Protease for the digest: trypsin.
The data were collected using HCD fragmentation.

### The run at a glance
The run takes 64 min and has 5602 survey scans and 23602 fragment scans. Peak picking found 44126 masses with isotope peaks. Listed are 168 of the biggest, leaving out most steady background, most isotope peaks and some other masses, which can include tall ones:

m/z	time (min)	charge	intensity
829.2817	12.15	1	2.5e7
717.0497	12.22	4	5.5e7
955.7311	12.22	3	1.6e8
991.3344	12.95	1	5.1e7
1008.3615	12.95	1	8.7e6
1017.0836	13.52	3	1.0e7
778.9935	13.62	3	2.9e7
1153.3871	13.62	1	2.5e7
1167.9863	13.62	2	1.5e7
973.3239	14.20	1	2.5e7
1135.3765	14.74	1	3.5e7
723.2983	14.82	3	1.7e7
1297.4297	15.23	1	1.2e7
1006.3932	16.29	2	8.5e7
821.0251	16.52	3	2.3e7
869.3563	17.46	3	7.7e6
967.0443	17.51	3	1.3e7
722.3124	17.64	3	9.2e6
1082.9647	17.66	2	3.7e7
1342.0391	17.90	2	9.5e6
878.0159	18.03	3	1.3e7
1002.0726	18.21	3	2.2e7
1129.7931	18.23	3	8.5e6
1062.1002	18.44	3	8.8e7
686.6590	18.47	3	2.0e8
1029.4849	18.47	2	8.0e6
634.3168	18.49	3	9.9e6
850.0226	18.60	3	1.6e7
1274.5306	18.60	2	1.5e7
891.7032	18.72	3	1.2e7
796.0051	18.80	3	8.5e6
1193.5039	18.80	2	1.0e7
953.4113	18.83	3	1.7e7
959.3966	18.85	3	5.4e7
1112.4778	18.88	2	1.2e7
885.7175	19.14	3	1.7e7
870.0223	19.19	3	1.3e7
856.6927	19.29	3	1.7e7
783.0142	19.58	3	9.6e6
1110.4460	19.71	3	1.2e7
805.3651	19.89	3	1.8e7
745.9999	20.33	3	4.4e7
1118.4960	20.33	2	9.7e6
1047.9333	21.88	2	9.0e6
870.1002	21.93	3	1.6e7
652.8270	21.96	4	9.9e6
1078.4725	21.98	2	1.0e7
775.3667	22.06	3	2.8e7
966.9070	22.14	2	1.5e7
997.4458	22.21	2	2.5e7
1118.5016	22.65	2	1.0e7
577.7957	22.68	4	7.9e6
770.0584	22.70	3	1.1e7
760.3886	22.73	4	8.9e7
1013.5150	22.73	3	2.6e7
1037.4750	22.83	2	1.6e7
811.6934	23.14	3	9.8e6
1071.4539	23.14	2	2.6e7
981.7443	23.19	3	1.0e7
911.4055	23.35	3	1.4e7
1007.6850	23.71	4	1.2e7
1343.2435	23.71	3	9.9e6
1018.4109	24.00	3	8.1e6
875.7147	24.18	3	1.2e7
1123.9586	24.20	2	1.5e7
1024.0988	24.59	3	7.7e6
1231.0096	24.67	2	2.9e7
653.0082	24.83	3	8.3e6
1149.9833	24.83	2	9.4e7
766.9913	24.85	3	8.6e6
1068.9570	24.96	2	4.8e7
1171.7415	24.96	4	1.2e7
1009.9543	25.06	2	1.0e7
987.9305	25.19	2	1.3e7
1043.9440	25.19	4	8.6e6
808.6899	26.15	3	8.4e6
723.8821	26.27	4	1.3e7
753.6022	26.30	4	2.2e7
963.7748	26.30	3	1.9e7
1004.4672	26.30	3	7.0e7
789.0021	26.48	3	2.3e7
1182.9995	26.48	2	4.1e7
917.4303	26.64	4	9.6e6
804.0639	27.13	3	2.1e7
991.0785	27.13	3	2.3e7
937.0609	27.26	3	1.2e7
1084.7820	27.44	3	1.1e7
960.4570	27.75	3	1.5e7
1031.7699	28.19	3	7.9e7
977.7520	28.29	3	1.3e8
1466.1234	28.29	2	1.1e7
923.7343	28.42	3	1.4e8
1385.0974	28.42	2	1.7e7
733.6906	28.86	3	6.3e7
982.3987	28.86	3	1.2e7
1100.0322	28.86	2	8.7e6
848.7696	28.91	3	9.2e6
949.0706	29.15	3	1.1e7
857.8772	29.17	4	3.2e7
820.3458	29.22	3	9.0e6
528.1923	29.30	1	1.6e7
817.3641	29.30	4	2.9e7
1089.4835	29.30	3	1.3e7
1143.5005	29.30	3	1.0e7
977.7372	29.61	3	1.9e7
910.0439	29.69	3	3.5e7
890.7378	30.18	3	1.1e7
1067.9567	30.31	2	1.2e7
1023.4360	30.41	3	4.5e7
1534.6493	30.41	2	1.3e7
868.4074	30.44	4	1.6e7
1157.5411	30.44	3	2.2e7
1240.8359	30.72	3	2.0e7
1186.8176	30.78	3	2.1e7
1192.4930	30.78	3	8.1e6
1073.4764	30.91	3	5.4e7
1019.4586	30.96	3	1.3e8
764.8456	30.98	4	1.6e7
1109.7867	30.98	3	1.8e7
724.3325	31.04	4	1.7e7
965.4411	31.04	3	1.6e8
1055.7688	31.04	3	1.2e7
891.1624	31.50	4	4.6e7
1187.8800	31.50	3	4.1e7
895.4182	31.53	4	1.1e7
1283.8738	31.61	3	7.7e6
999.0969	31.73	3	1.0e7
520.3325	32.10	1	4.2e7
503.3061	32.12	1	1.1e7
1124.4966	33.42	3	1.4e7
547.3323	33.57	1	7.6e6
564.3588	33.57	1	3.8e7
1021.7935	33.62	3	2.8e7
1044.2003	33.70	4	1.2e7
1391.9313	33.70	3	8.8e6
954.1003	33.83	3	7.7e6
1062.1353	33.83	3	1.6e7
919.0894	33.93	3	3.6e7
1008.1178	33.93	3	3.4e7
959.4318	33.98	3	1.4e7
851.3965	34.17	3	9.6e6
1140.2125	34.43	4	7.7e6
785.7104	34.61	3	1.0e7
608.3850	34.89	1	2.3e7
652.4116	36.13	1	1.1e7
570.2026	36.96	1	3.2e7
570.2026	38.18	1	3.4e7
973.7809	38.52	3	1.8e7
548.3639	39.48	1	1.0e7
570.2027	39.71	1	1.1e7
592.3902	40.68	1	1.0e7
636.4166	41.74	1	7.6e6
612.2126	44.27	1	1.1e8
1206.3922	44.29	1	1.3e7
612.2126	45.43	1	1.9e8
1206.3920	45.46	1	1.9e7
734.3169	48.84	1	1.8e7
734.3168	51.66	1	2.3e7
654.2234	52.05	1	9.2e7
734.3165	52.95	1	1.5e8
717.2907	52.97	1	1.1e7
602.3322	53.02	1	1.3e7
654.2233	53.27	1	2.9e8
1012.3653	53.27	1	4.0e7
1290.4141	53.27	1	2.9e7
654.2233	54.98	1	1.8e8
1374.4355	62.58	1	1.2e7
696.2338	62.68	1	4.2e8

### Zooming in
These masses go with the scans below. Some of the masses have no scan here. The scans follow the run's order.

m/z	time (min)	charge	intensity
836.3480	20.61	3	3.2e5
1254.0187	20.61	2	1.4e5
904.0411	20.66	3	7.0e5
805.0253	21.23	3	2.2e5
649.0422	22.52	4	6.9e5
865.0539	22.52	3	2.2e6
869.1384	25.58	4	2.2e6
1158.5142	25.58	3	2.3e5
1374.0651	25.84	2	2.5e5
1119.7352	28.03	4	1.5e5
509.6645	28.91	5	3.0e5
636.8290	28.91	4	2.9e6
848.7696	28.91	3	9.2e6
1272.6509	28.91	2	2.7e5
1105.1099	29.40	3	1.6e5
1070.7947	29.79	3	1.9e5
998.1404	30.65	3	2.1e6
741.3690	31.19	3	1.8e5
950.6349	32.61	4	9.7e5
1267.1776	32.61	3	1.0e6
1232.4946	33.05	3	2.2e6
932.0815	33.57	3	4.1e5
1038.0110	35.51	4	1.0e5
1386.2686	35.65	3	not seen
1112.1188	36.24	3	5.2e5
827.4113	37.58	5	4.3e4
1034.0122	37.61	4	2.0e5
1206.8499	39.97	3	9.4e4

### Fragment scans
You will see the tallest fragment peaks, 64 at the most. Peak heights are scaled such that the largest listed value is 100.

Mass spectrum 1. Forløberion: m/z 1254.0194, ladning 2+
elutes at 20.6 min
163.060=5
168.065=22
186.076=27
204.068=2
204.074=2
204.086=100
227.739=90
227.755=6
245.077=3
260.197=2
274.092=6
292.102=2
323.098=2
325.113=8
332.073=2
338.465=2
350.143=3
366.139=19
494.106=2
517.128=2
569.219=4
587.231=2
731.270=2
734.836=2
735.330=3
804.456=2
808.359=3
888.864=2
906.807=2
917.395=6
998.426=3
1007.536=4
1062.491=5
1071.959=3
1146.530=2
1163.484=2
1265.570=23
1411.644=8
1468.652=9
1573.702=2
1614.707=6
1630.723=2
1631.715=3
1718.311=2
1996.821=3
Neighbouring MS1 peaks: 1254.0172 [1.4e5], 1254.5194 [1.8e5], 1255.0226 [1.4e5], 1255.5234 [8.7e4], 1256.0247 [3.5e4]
Best match: DEVNETDLK plus an N-glycan near 1445 Da; its composition is open (0.90)
Matched peaks:
  168.065 HexNAc-2H2O
  186.076 HexNAc-H2O
  204.086 HexNAc
  245.077 b2
  260.197 y2
  366.139 HexHexNAc
  569.219 b5-H2O
  587.231 b5
  734.836 Y2++
  1062.491 Y0
  1265.570 Y1
  1411.644 Y1+Fuc
  1468.652 Y2
  1614.707 Y2+Fuc
  1630.723 Y3
  1631.715 Y3 isotope

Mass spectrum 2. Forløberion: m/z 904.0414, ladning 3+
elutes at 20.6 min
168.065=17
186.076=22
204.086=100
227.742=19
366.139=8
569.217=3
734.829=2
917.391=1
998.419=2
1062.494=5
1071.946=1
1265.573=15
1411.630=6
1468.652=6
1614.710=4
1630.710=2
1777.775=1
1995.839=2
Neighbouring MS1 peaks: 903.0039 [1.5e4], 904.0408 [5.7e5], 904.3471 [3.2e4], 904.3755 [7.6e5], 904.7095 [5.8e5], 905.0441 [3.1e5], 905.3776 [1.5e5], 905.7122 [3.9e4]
Best match: not identified

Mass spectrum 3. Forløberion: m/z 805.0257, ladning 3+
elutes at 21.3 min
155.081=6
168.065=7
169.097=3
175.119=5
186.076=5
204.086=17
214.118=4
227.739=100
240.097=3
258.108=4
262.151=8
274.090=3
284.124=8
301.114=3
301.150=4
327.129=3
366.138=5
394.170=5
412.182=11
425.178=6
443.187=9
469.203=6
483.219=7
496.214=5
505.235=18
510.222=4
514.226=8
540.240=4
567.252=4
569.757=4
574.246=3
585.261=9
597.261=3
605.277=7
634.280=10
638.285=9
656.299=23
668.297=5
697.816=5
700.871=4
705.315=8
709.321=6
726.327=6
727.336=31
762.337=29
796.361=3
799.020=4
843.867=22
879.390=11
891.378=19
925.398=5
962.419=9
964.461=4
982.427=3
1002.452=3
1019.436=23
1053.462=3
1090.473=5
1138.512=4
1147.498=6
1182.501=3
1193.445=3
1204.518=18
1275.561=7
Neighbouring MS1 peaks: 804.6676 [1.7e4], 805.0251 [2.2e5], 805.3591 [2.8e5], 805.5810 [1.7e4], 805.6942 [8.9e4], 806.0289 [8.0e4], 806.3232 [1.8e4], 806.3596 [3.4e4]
Best match: AAAGGDAAAAPGEQAGGAGAEGAEGGESR (0.99)
Matched peaks:
  155.081 int. PG
  169.097 int. AP
  175.119 y1
  214.118 b3
  240.097 int. EQ-H2O
  258.108 int. EQ
  262.151 y2
  284.124 int. PGE
  301.114 int. AGGD
  412.182 int. PGEQ
  425.178 b6-H2O
  443.187 b6
  483.219 int. PGEQA
  496.214 b7-H2O
  505.235 y5
  510.222 y11++
  514.226 b7
  540.240 int. PGEQAG
  567.252 b8-H2O
  574.246 y13++
  585.261 b8
  634.280 y6
  638.285 y15++
  656.299 b9
  705.315 y7
  709.321 b10-H2O
  727.336 b10
  762.337 y8
  799.020 precursor-H2O+++
  843.867 y19++
  879.390 y20++
  891.378 y9
  962.419 y10
  1019.436 y11
  1090.473 y12
  1138.512 b14
  1147.498 y13
  1204.518 y14
  1275.561 y15

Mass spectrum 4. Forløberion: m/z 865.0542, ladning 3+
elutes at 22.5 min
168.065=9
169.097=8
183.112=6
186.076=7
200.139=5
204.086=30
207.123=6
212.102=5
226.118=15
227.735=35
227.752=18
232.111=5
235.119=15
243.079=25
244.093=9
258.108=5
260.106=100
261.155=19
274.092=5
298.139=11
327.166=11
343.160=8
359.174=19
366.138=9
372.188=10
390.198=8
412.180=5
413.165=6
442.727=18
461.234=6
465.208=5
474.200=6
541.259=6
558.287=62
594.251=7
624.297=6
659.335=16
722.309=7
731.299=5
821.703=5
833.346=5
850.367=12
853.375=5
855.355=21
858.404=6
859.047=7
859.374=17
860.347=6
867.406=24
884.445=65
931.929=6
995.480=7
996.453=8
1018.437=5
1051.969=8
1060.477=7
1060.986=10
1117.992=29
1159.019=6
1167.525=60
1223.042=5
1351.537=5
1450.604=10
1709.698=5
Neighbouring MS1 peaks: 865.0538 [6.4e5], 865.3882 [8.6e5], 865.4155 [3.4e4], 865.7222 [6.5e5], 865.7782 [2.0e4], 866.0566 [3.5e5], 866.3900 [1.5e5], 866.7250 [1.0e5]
Best match: MQVDQEEPHTEEQQPQTPAENK (0.99)
Matched peaks:
  169.097 int. PA
  207.123 int. PH-CO
  226.118 int. QP
  232.111 a2
  235.119 int. PH
  243.079 b2-NH3
  244.093 int. DQ
  258.108 int. QE
  260.106 b2
  261.155 y2
  298.139 int. PAE
  327.166 int. PQT
  343.160 int. QVD
  359.174 b3
  372.188 y3-H2O
  390.198 y3
  412.180 int. PAEN
  442.727 y8++
  461.234 y4
  465.208 int. EPHT
  474.200 b4
  541.259 y5-NH3
  558.287 y5
  594.251 int. PHTEE
  624.297 int. PQTPAE
  659.335 y6
  722.309 int. PHTEEQ
  731.299 b6
  855.355 b14++
  858.404 y15-H2O++
  859.047 precursor-H2O+++
  859.374 precursor-NH3+++
  860.347 b7
  867.406 y15++
  884.445 y8
  931.929 y16++
  995.480 y9-NH3
  996.453 y17++
  1018.437 b17++
  1051.969 y18-NH3++
  1060.477 y18++
  1060.986 y18++ isotope
  1117.992 y19++
  1159.019 y20-NH3++
  1167.525 y20++
  1223.042 y21-NH3++
  1709.698 b14

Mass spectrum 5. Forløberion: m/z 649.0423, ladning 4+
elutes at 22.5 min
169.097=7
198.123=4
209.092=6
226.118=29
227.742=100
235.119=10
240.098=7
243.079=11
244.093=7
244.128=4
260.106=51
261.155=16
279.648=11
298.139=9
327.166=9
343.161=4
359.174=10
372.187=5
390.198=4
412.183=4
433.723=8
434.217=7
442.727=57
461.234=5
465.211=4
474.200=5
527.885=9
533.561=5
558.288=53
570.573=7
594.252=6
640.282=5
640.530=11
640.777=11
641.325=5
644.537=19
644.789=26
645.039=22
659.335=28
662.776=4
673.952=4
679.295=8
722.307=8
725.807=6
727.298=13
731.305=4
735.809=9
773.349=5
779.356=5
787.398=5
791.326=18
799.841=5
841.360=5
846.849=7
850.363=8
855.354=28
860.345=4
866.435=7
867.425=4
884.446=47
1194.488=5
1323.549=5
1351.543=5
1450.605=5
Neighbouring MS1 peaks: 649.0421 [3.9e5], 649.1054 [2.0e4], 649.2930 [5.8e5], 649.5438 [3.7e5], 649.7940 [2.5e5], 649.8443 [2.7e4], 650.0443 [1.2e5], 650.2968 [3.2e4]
The same neutral mass as scan 4, at another charge and at about the same time. The peaks in common include scan 4's b14++, y2, y3, y4, y5, y6, y8 and y8++.
Best match: MQVDQEEPHTEEQQPQTPAENK (0.99)
Matched peaks:
  169.097 int. PA
  198.123 int. QP-CO
  226.118 int. QP
  235.119 int. PH
  243.079 b2-NH3
  244.093 int. DQ
  244.128 y2-NH3
  260.106 b2
  261.155 y2
  279.648 y5++
  298.139 int. PAE
  327.166 int. PQT
  343.161 int. QVD
  359.174 b3
  372.187 y3-H2O
  390.198 y3
  412.183 int. PAEN
  433.723 y8-H2O++
  434.217 y8-NH3++
  442.727 y8++
  461.234 y4
  465.211 int. EPHT
  474.200 b4
  558.288 y5
  594.252 int. PHTEE
  641.325 y6-H2O
  644.537 precursor-H2O++++
  644.789 precursor-NH3++++
  645.039 precursor-NH3++++ isotope
  659.335 y6
  662.776 b11++
  722.307 int. PHTEEQ
  727.298 b12++
  731.305 b6
  787.398 y7
  791.326 b13++
  846.849 b14-NH3++
  855.354 b14++
  860.345 b7
  866.435 y8-H2O
  884.446 y8

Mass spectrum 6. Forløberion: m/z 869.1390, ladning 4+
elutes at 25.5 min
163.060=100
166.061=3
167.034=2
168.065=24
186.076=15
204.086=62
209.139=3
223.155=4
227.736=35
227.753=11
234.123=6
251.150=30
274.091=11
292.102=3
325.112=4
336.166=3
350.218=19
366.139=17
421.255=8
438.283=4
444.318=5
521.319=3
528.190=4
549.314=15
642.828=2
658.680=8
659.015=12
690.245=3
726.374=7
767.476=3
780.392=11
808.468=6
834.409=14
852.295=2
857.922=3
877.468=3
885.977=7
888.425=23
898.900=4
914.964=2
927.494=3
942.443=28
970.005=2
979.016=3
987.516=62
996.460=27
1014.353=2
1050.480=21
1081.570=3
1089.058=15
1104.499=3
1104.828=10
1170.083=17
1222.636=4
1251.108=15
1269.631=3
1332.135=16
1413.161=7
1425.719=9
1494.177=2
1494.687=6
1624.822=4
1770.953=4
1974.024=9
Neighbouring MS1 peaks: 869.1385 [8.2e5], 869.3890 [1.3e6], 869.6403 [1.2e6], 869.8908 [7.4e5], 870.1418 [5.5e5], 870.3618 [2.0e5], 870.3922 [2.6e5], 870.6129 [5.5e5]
Best match: LHVAQPENDSHVALLK plus an N-glycan near 1703 Da; its composition is open (0.90)
Matched peaks:
  168.065 HexNAc-2H2O
  186.076 HexNAc-H2O
  204.086 HexNAc
  223.155 a2
  251.150 b2
  350.218 b3
  366.139 HexHexNAc
  421.255 b4
  444.318 y4
  521.319 a5
  528.190 Hex2HexNAc
  549.314 b5
  658.680 Y1+++
  659.015 Y1+++ isotope
  726.374 Y2+++
  767.476 y7
  780.392 Y3+++
  834.409 Y4+++
  885.977 Y0++
  888.425 Y5+++
  987.516 Y1++
  1089.058 Y2++
  1170.083 Y3++
  1222.636 y11
  1251.108 Y4++
  1332.135 Y5++
  1770.953 Y0
  1974.024 Y1

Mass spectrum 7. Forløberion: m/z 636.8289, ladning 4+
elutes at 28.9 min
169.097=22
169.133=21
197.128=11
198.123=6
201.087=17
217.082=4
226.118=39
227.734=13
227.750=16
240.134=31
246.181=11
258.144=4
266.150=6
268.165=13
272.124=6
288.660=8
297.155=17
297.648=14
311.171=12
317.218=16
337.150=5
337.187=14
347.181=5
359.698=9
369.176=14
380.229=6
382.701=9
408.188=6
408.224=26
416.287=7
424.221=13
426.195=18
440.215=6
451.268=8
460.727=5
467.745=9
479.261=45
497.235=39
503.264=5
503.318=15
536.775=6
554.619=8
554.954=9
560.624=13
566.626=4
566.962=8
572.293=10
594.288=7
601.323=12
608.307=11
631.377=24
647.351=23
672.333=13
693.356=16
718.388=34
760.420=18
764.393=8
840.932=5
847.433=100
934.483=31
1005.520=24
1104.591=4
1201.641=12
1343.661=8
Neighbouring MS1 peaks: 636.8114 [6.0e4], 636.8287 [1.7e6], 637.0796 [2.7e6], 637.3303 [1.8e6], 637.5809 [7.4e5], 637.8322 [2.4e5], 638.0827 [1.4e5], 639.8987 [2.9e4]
Best match: APAPAAPAAEPQAEAPVASSEQSVAVK (0.98)
Matched peaks:
  169.097 b2
  169.133 int. PV-CO
  197.128 int. PV
  198.123 int. PQ-CO
  201.087 int. AE
  217.082 int. SE
  226.118 int. PQ
  240.134 b3
  246.181 y2
  258.144 int. VAS
  266.150 int. PAP
  268.165 int. APV
  272.124 int. AAE
  297.155 int. PQA
  311.171 int. APAA
  317.218 y3
  337.187 b4
  369.176 int. PAAE
  380.229 a5
  408.224 b5
  416.287 y4
  426.195 int. AEPQ
  451.268 a6
  467.745 y9++
  479.261 b6
  497.235 int. PQAEA
  503.264 y10++
  503.318 y5
  594.288 int. PAAEPQ
  601.323 y12++
  631.377 y6
  647.351 b8
  718.388 b9
  760.420 y7
  840.932 y17-NH3++
  847.433 b10
  934.483 y9
  1005.520 y10
  1104.591 y11
  1201.641 y12
  1343.661 b15

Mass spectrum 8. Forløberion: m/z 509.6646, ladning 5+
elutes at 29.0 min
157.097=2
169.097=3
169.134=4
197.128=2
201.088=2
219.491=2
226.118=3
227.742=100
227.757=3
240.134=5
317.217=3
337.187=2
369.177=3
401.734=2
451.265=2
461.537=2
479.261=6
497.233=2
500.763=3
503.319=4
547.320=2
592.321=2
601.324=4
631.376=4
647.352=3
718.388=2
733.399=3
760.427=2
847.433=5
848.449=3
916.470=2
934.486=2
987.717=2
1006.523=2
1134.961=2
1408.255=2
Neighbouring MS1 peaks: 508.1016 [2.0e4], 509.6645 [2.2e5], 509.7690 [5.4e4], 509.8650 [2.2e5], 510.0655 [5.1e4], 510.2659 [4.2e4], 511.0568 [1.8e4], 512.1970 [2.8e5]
The same neutral mass as scan 7, in a different charge state and at about the same time. Shared peaks include scan 7's b9, b10, y3, y5, y6, y7, y9 and y12++.
Best match: APAPAAPAAEPQAEAPVASSEQSVAVK (0.99)
Matched peaks:
  169.097 b2
  240.134 b3
  317.217 y3
  337.187 b4
  369.177 int. PAAE
  451.265 a6
  479.261 b6
  497.233 int. PQAEA
  503.319 y5
  592.321 y12-H2O++
  601.324 y12++
  631.376 y6
  647.352 b8
  718.388 b9
  760.427 y7
  847.433 b10
  916.470 y9-H2O
  934.486 y9

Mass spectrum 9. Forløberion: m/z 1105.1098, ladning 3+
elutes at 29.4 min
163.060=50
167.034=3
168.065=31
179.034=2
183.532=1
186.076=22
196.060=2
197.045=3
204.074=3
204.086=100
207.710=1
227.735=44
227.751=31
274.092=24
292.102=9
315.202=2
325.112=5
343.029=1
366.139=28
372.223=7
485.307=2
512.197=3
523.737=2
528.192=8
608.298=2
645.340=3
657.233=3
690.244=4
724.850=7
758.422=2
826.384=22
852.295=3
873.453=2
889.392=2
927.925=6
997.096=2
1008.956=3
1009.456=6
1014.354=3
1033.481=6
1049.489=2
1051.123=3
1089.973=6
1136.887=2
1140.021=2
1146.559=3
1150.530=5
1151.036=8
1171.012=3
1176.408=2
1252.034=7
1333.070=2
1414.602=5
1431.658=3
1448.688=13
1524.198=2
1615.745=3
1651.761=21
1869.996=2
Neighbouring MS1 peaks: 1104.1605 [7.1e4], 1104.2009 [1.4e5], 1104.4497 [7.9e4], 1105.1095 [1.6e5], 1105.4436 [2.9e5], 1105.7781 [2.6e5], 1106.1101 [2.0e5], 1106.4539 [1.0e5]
Best match: NSTLC[+57.0215]DLC[+57.0215]IGPAK, glycosylated (about 1865 Da of glycan, composition uncertain) (0.90)
Matched peaks:
  168.065 HexNAc-2H2O
  186.076 HexNAc-H2O
  204.086 HexNAc
  315.202 y3
  366.139 HexHexNAc
  372.223 y4
  485.307 y5
  528.192 Hex2HexNAc
  645.340 y6
  724.850 Y0++
  758.422 y7
  826.384 Y1++
  873.453 y8
  927.925 Y2++
  1008.956 Y3++
  1009.456 Y3++ isotope
  1033.481 y9
  1089.973 Y4++
  1146.559 y10
  1171.012 Y5++
  1448.688 Y0
  1651.761 Y1

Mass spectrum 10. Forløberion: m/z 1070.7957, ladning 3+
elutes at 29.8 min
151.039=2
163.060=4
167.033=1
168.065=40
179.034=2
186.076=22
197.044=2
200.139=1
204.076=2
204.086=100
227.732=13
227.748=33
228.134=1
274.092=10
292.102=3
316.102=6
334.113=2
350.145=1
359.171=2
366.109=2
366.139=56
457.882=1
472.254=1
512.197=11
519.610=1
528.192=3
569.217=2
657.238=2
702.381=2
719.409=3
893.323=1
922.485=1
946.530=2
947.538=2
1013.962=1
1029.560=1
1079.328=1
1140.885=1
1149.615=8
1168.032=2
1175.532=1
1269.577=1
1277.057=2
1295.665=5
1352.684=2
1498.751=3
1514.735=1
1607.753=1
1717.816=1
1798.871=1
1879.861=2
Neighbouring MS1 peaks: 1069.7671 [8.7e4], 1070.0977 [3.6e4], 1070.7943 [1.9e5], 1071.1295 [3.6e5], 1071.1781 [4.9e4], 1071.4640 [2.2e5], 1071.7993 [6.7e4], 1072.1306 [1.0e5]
Best match: NIPFN[+2262.8143]LTK with an M+1 precursor (0.90)
Matched peaks:
  168.065 HexNAc-2H2O
  186.076 HexNAc-H2O
  200.139 a2
  204.086 HexNAc
  228.134 b2
  274.092 NeuAc-H2O
  292.102 NeuAc
  359.171 int. PFN
  366.139 HexHexNAc
  472.254 b4
  512.197 HexHexNAcFuc
  528.192 Hex2HexNAc
  657.238 HexHexNAcNeuAc
  702.381 y6-NH3
  719.409 y6
  946.530 Y0
  947.538 Y0 isotope
  1149.615 Y1
  1295.665 Y1+Fuc
  1352.684 Y2
  1498.751 Y2+Fuc
  1514.735 Y3

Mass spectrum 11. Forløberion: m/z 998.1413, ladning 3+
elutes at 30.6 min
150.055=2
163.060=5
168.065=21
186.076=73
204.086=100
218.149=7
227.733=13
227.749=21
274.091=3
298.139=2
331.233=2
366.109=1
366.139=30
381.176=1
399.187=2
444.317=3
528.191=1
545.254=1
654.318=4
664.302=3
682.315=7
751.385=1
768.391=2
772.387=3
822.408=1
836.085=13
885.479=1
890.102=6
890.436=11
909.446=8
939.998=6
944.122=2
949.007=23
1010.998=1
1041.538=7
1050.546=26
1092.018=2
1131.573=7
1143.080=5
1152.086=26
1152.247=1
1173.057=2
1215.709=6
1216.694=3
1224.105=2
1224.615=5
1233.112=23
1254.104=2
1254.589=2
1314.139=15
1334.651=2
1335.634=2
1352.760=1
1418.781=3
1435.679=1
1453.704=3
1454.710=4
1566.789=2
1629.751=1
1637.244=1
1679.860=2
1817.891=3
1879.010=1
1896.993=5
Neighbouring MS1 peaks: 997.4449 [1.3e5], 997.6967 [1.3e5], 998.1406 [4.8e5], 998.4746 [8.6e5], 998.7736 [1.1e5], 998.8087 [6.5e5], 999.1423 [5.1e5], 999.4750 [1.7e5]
Best match: no confident match

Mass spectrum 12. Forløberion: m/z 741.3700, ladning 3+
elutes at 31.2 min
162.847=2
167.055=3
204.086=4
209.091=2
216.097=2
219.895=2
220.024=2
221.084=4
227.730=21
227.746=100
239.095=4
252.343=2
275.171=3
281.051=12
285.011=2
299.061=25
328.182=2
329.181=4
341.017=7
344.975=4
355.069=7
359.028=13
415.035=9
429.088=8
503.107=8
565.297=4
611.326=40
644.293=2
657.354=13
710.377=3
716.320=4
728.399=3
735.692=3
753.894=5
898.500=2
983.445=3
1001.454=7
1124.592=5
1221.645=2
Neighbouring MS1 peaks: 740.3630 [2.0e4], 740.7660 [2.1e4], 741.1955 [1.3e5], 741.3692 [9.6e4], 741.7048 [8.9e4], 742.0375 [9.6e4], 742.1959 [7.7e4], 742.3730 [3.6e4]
Best match: SQGGGESISPTPPEGLAPGVEAGK (0.90)
Matched peaks:
  216.097 b2
  275.171 y3
  329.181 y7++
  565.297 int. PPEGLA
  611.326 y13++
  657.354 y7
  710.377 y15++
  716.320 b8
  728.399 y8
  735.692 precursor-NH3+++
  753.894 y16++
  898.500 y10
  983.445 b11-H2O
  1001.454 b11
  1124.592 y12
  1221.645 y13

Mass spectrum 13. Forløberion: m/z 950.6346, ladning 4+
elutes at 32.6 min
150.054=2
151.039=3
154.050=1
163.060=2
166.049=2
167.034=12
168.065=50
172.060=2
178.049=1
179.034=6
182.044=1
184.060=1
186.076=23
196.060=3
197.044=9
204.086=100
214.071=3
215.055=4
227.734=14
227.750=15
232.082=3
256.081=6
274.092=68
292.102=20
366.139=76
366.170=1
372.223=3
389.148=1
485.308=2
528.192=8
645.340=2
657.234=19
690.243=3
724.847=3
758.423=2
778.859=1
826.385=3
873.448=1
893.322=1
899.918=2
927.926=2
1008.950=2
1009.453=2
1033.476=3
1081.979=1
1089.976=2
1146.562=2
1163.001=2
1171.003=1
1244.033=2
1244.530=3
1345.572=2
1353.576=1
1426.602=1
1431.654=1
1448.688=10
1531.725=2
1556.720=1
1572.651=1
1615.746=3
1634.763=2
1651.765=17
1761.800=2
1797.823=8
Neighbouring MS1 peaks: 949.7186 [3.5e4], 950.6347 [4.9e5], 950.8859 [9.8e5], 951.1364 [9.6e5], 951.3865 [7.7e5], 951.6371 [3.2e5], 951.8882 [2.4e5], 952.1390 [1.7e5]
Best match: N[+2350.8304]STLC[+57.0215]DLC[+57.0215]IGPAK (0.90)
Matched peaks:
  168.065 HexNAc-2H2O
  186.076 HexNAc-H2O
  204.086 HexNAc
  274.092 NeuAc-H2O
  292.102 NeuAc
  366.139 HexHexNAc
  372.223 y4
  389.148 int. LC[+57.0215]D
  485.308 y5
  528.192 Hex2HexNAc
  645.340 y6
  657.234 HexHexNAcNeuAc
  724.847 Y0++
  758.423 y7
  826.385 Y1++
  873.448 y8
  927.926 Y2++
  1008.950 Y3++
  1009.453 Y3++ isotope
  1033.476 y9
  1089.976 Y4++
  1146.562 y10
  1171.003 Y5++
  1448.688 Y0
  1651.765 Y1
  1797.823 Y1+Fuc

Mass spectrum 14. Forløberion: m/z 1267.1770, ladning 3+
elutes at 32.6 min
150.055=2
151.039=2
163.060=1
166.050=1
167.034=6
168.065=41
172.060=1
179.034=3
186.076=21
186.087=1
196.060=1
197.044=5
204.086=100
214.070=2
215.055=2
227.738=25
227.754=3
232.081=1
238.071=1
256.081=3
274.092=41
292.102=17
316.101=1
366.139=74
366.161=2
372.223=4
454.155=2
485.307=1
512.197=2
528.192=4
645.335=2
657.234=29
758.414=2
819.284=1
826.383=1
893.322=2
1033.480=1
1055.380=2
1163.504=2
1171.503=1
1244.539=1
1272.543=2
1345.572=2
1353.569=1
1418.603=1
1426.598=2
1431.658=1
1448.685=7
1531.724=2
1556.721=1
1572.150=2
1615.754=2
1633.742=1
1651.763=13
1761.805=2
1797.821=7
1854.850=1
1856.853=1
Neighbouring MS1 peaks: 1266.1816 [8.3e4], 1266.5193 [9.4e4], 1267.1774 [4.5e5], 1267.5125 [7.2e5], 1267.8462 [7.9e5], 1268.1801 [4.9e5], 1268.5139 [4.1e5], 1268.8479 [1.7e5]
Best match: N[+2350.8304]STLC[+57.0215]DLC[+57.0215]IGPAK (0.90)
Matched peaks:
  168.065 HexNAc-2H2O
  186.076 HexNAc-H2O
  204.086 HexNAc
  274.092 NeuAc-H2O
  292.102 NeuAc
  366.139 HexHexNAc
  372.223 y4
  485.307 y5
  512.197 HexHexNAcFuc
  528.192 Hex2HexNAc
  645.335 y6
  657.234 HexHexNAcNeuAc
  758.414 y7
  826.383 Y1++
  1033.480 y9
  1448.685 Y0
  1651.763 Y1
  1797.821 Y1+Fuc
  1854.850 Y2

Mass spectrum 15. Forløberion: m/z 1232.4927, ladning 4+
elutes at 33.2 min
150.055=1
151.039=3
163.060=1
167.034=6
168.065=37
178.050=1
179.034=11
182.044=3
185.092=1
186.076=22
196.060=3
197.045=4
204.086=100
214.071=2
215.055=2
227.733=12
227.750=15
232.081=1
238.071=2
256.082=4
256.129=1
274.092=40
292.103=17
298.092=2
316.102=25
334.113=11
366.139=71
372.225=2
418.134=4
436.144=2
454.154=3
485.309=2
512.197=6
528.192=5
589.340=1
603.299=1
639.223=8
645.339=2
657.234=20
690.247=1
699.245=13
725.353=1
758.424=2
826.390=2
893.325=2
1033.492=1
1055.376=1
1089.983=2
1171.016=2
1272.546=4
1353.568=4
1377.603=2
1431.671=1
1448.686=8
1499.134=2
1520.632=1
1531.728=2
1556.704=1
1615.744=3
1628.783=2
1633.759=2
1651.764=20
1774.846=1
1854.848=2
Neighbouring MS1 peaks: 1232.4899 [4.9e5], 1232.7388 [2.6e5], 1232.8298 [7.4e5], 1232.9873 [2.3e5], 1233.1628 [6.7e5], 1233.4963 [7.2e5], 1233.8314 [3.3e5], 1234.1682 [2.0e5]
Best match: NSTLC[+57.0215]DLC[+57.0215]IGPAK carrying about 3477 Da of N-glycan of unsettled composition, taking the precursor as the M+1 isotope peak (0.90)
Matched peaks:
  168.065 HexNAc-2H2O
  186.076 HexNAc-H2O
  204.086 HexNAc
  274.092 NeuAc-H2O
  292.103 NeuAc
  366.139 HexHexNAc
  372.225 y4
  485.309 y5
  512.197 HexHexNAcFuc
  528.192 Hex2HexNAc
  645.339 y6
  657.234 HexHexNAcNeuAc
  758.424 y7
  826.390 Y1++
  1089.983 Y4++
  1171.016 Y5++
  1448.686 Y0
  1651.764 Y1
  1854.848 Y2

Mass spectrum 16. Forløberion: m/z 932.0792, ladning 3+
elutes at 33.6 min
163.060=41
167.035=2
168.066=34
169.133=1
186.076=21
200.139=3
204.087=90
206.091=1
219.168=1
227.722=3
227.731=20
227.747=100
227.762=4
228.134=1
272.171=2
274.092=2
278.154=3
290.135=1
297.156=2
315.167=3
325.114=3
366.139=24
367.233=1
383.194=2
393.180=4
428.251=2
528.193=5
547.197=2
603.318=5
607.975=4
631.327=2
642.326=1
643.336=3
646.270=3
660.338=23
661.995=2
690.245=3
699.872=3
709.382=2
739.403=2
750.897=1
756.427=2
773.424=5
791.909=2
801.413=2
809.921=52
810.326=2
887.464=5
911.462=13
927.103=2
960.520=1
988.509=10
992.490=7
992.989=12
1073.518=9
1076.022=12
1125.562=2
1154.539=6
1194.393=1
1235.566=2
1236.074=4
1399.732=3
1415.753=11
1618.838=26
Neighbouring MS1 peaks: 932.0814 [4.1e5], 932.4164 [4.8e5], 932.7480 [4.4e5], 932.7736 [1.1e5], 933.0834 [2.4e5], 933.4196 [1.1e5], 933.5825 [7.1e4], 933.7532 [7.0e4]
Best match: LSN[+1378.4757]ITNIGPLDMK (0.90)
Matched peaks:
  168.066 HexNAc-2H2O
  186.076 HexNAc-H2O
  200.139 int. NI-CO
  204.087 HexNAc
  228.134 int. NI
  278.154 y2
  297.156 b3-H2O
  315.167 b3
  366.139 HexHexNAc
  383.194 int. GPLD
  393.180 y3
  428.251 b4
  528.193 Hex2HexNAc
  603.318 y5
  607.975 Y2+++
  642.326 y6-H2O
  643.336 b6
  660.338 y6
  661.995 Y3+++
  739.403 b7-NH3
  756.427 b7
  773.424 y7
  809.921 Y1++
  887.464 y8
  911.462 Y2++
  988.509 y9
  992.490 Y3++
  992.989 Y3++ isotope
  1073.518 Y4++
  1154.539 Y5++
  1415.753 Y0
  1618.838 Y1

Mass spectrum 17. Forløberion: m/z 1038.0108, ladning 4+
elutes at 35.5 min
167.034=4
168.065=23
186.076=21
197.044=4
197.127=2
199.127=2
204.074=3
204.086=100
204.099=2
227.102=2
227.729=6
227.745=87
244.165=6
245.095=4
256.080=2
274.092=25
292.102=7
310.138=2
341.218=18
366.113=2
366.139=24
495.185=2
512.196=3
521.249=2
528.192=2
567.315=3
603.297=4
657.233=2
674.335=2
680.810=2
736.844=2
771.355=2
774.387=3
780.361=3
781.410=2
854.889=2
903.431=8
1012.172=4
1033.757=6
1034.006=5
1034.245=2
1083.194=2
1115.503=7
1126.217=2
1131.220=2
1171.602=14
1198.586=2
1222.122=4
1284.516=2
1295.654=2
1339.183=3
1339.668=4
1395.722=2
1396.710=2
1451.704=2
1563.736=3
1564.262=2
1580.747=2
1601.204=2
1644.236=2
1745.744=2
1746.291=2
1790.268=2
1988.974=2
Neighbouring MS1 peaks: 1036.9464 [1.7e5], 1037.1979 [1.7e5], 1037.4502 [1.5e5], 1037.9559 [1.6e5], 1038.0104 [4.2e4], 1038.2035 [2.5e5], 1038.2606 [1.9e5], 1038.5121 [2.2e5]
Best match: APSHQGPVEPDPM[+15.9949]LSFTPVTLQSRPEPSSGDGAPVPEPPK (0.90)
Matched peaks:
  244.165 y2
  341.218 y3
  521.249 b5
  567.315 y5
  736.844 b14++
  771.355 b15-H2O++
  774.387 b8
  780.361 b15++
  781.410 y23+++
  903.431 b9
  1012.172 y29+++
  1033.757 precursor-NH3++++
  1034.006 precursor-NH3++++ isotope
  1115.503 b11
  1171.602 y23++
  1222.122 y24++
  1295.654 y25++
  1339.183 y26++
  1395.722 y27++
  1563.736 b30-NH3++

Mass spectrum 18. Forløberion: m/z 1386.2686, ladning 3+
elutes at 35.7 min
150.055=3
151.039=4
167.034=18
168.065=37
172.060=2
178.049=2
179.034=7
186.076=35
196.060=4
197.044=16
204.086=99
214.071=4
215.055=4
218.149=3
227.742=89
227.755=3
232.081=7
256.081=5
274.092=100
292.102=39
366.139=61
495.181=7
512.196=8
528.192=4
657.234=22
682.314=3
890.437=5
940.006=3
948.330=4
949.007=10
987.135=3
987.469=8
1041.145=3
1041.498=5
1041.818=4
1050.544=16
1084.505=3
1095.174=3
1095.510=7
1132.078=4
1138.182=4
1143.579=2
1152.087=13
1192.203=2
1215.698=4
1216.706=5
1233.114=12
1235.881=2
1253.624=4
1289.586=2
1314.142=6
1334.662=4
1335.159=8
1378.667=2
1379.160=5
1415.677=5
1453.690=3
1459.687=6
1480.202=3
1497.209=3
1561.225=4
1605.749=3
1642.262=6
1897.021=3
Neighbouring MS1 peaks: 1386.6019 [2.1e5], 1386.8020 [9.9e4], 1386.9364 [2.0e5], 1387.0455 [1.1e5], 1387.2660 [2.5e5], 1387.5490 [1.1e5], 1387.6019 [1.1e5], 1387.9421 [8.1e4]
Best match: not identified

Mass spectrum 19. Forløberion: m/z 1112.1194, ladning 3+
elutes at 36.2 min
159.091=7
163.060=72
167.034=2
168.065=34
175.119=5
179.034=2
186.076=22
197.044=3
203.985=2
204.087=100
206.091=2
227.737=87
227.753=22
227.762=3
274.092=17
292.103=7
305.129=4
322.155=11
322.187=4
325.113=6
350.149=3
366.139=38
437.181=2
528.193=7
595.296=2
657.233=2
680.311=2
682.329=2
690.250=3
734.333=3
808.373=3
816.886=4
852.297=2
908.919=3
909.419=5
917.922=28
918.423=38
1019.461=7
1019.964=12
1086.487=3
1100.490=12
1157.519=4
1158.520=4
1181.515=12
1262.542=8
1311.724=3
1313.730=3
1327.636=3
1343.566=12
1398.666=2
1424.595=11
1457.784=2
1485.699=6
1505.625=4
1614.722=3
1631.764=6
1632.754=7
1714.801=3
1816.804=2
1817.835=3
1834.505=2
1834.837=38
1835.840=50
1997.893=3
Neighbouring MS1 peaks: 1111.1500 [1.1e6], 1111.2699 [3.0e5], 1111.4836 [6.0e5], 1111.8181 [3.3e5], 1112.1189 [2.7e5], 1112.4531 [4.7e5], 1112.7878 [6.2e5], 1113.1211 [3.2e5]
Best match: WYSAGLASNSSWFR plus an N-glycan near 1703 Da; its composition is open (0.90)
Matched peaks:
  159.091 Imm-W
  168.065 HexNAc-2H2O
  175.119 y1
  186.076 HexNAc-H2O
  204.087 HexNAc
  322.155 a2
  322.187 y2
  350.149 b2
  366.139 HexHexNAc
  437.181 b3
  528.193 Hex2HexNAc
  595.296 y4
  682.329 y5
  917.922 Y1++
  918.423 Y1++ isotope
  1019.461 b10-H2O
  1100.490 Y3++
  1181.515 Y4++
  1262.542 Y5++
  1631.764 Y0
  1632.754 Y0 isotope
  1834.837 Y1
  1835.840 Y1 isotope

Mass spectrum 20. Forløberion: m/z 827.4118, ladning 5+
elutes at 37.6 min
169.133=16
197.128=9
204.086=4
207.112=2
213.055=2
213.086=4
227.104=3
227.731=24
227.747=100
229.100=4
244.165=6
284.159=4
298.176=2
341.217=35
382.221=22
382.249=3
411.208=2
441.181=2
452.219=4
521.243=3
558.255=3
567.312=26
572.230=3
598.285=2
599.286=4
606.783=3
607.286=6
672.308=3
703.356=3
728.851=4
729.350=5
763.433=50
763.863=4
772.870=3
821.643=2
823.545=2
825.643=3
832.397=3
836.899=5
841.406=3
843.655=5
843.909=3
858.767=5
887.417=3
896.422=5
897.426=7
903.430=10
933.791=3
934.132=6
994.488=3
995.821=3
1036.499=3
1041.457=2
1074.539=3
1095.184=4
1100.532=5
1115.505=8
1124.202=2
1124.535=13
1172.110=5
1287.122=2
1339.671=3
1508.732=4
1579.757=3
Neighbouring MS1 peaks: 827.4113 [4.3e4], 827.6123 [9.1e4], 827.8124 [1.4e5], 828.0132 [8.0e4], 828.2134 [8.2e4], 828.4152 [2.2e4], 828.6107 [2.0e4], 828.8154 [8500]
Compared with scan 17, this peptide measures about 15.99 Da lighter. Recurring here: that scan's b5, b9, b11, y2, y3 and y5. Shifted by that mass, divided by the ion's charge: that scan's b14++ to 728.851.
Best match: APSHQGPVEPDPMLSFTPVTLQSRPEPSSGDGAPVPEPPK (0.90)
Matched peaks:
  169.133 int. PV-CO
  197.128 int. PV
  213.086 int. PD
  227.104 int. EP
  229.100 int. PM
  244.165 y2
  284.159 y5++
  298.176 int. TPV
  341.217 y3
  382.221 y7++
  441.181 int. PDPM
  452.219 b9++
  521.243 b5
  558.255 b11++
  567.312 y5
  606.783 b12++
  672.308 b13++
  728.851 b14++
  729.350 b14++ isotope
  763.433 y7
  836.899 b16-H2O++
  887.417 b17-H2O++
  896.422 b17++
  903.430 b9
  933.791 b26+++
  934.132 b26+++ isotope
  994.488 b19++
  1036.499 b20-NH3++
  1100.532 b32+++
  1115.505 b11
  1124.202 b33+++

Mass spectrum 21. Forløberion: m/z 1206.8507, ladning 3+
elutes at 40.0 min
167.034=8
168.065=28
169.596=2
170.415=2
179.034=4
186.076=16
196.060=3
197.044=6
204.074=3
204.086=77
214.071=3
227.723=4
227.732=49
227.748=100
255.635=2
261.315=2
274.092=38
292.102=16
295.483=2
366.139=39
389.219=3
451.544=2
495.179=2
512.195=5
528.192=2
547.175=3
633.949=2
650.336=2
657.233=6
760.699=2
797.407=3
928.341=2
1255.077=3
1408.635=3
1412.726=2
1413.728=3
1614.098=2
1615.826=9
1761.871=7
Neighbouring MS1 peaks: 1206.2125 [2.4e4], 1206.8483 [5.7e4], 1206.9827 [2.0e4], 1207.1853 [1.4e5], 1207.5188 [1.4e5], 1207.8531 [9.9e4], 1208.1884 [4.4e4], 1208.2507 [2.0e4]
Best match: FQLLNFSSSELK, glycosylated (about 2206 Da of glycan, composition uncertain) (0.90)
Matched peaks:
  168.065 HexNAc-2H2O
  186.076 HexNAc-H2O
  204.086 HexNAc
  274.092 NeuAc-H2O
  292.102 NeuAc
  366.139 HexHexNAc
  389.219 b3
  512.195 HexHexNAcFuc
  528.192 Hex2HexNAc
  650.336 y6
  657.233 HexHexNAcNeuAc
  797.407 y7
  1412.726 Y0
  1413.728 Y0 isotope
  1615.826 Y1
  1761.871 Y1+Fuc

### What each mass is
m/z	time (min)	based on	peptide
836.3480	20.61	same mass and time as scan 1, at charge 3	DEVNETDLK carrying about 1445 Da of N-glycan of unsettled composition
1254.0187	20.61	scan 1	DEVNETDLK with an N-glycan of about 1445 Da, composition not settled
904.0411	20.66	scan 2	unassigned
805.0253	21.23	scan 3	AAAGGDAAAAPGEQAGGAGAEGAEGGESR
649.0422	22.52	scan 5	MQVDQEEPHTEEQQPQTPAENK
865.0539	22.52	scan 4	MQVDQEEPHTEEQQPQTPAENK
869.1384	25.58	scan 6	LHVAQPENDSHVALLK carrying about 1703 Da of N-glycan of unsettled composition
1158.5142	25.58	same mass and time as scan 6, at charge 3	LHVAQPENDSHVALLK plus an N-glycan near 1703 Da; its composition is open
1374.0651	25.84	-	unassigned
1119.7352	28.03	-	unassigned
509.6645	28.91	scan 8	APAPAAPAAEPQAEAPVASSEQSVAVK
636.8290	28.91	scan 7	APAPAAPAAEPQAEAPVASSEQSVAVK
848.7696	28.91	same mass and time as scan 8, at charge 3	APAPAAPAAEPQAEAPVASSEQSVAVK
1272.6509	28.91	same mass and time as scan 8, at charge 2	APAPAAPAAEPQAEAPVASSEQSVAVK
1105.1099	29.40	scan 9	NSTLC[+57.0215]DLC[+57.0215]IGPAK with an N-glycan of about 1865 Da, composition not settled
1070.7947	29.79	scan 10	NIPFN[+2262.8143]LTK with an M+1 precursor
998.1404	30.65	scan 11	unassigned
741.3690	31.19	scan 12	SQGGGESISPTPPEGLAPGVEAGK
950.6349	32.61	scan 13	N[+2350.8304]STLC[+57.0215]DLC[+57.0215]IGPAK
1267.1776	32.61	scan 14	N[+2350.8304]STLC[+57.0215]DLC[+57.0215]IGPAK
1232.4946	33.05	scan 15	NSTLC[+57.0215]DLC[+57.0215]IGPAK, glycosylated (about 3477 Da of glycan, composition uncertain), taking the precursor as the M+1 isotope peak
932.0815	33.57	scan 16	LSN[+1378.4757]ITNIGPLDMK
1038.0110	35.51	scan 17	APSHQGPVEPDPM[+15.9949]LSFTPVTLQSRPEPSSGDGAPVPEPPK
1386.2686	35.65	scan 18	unassigned
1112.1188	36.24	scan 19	WYSAGLASNSSWFR with an N-glycan of about 1703 Da, composition not settled
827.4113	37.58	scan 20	APSHQGPVEPDPMLSFTPVTLQSRPEPSSGDGAPVPEPPK
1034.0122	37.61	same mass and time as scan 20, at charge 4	APSHQGPVEPDPMLSFTPVTLQSRPEPSSGDGAPVPEPPK
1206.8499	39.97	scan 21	FQLLNFSSSELK plus an N-glycan near 2206 Da; its composition is open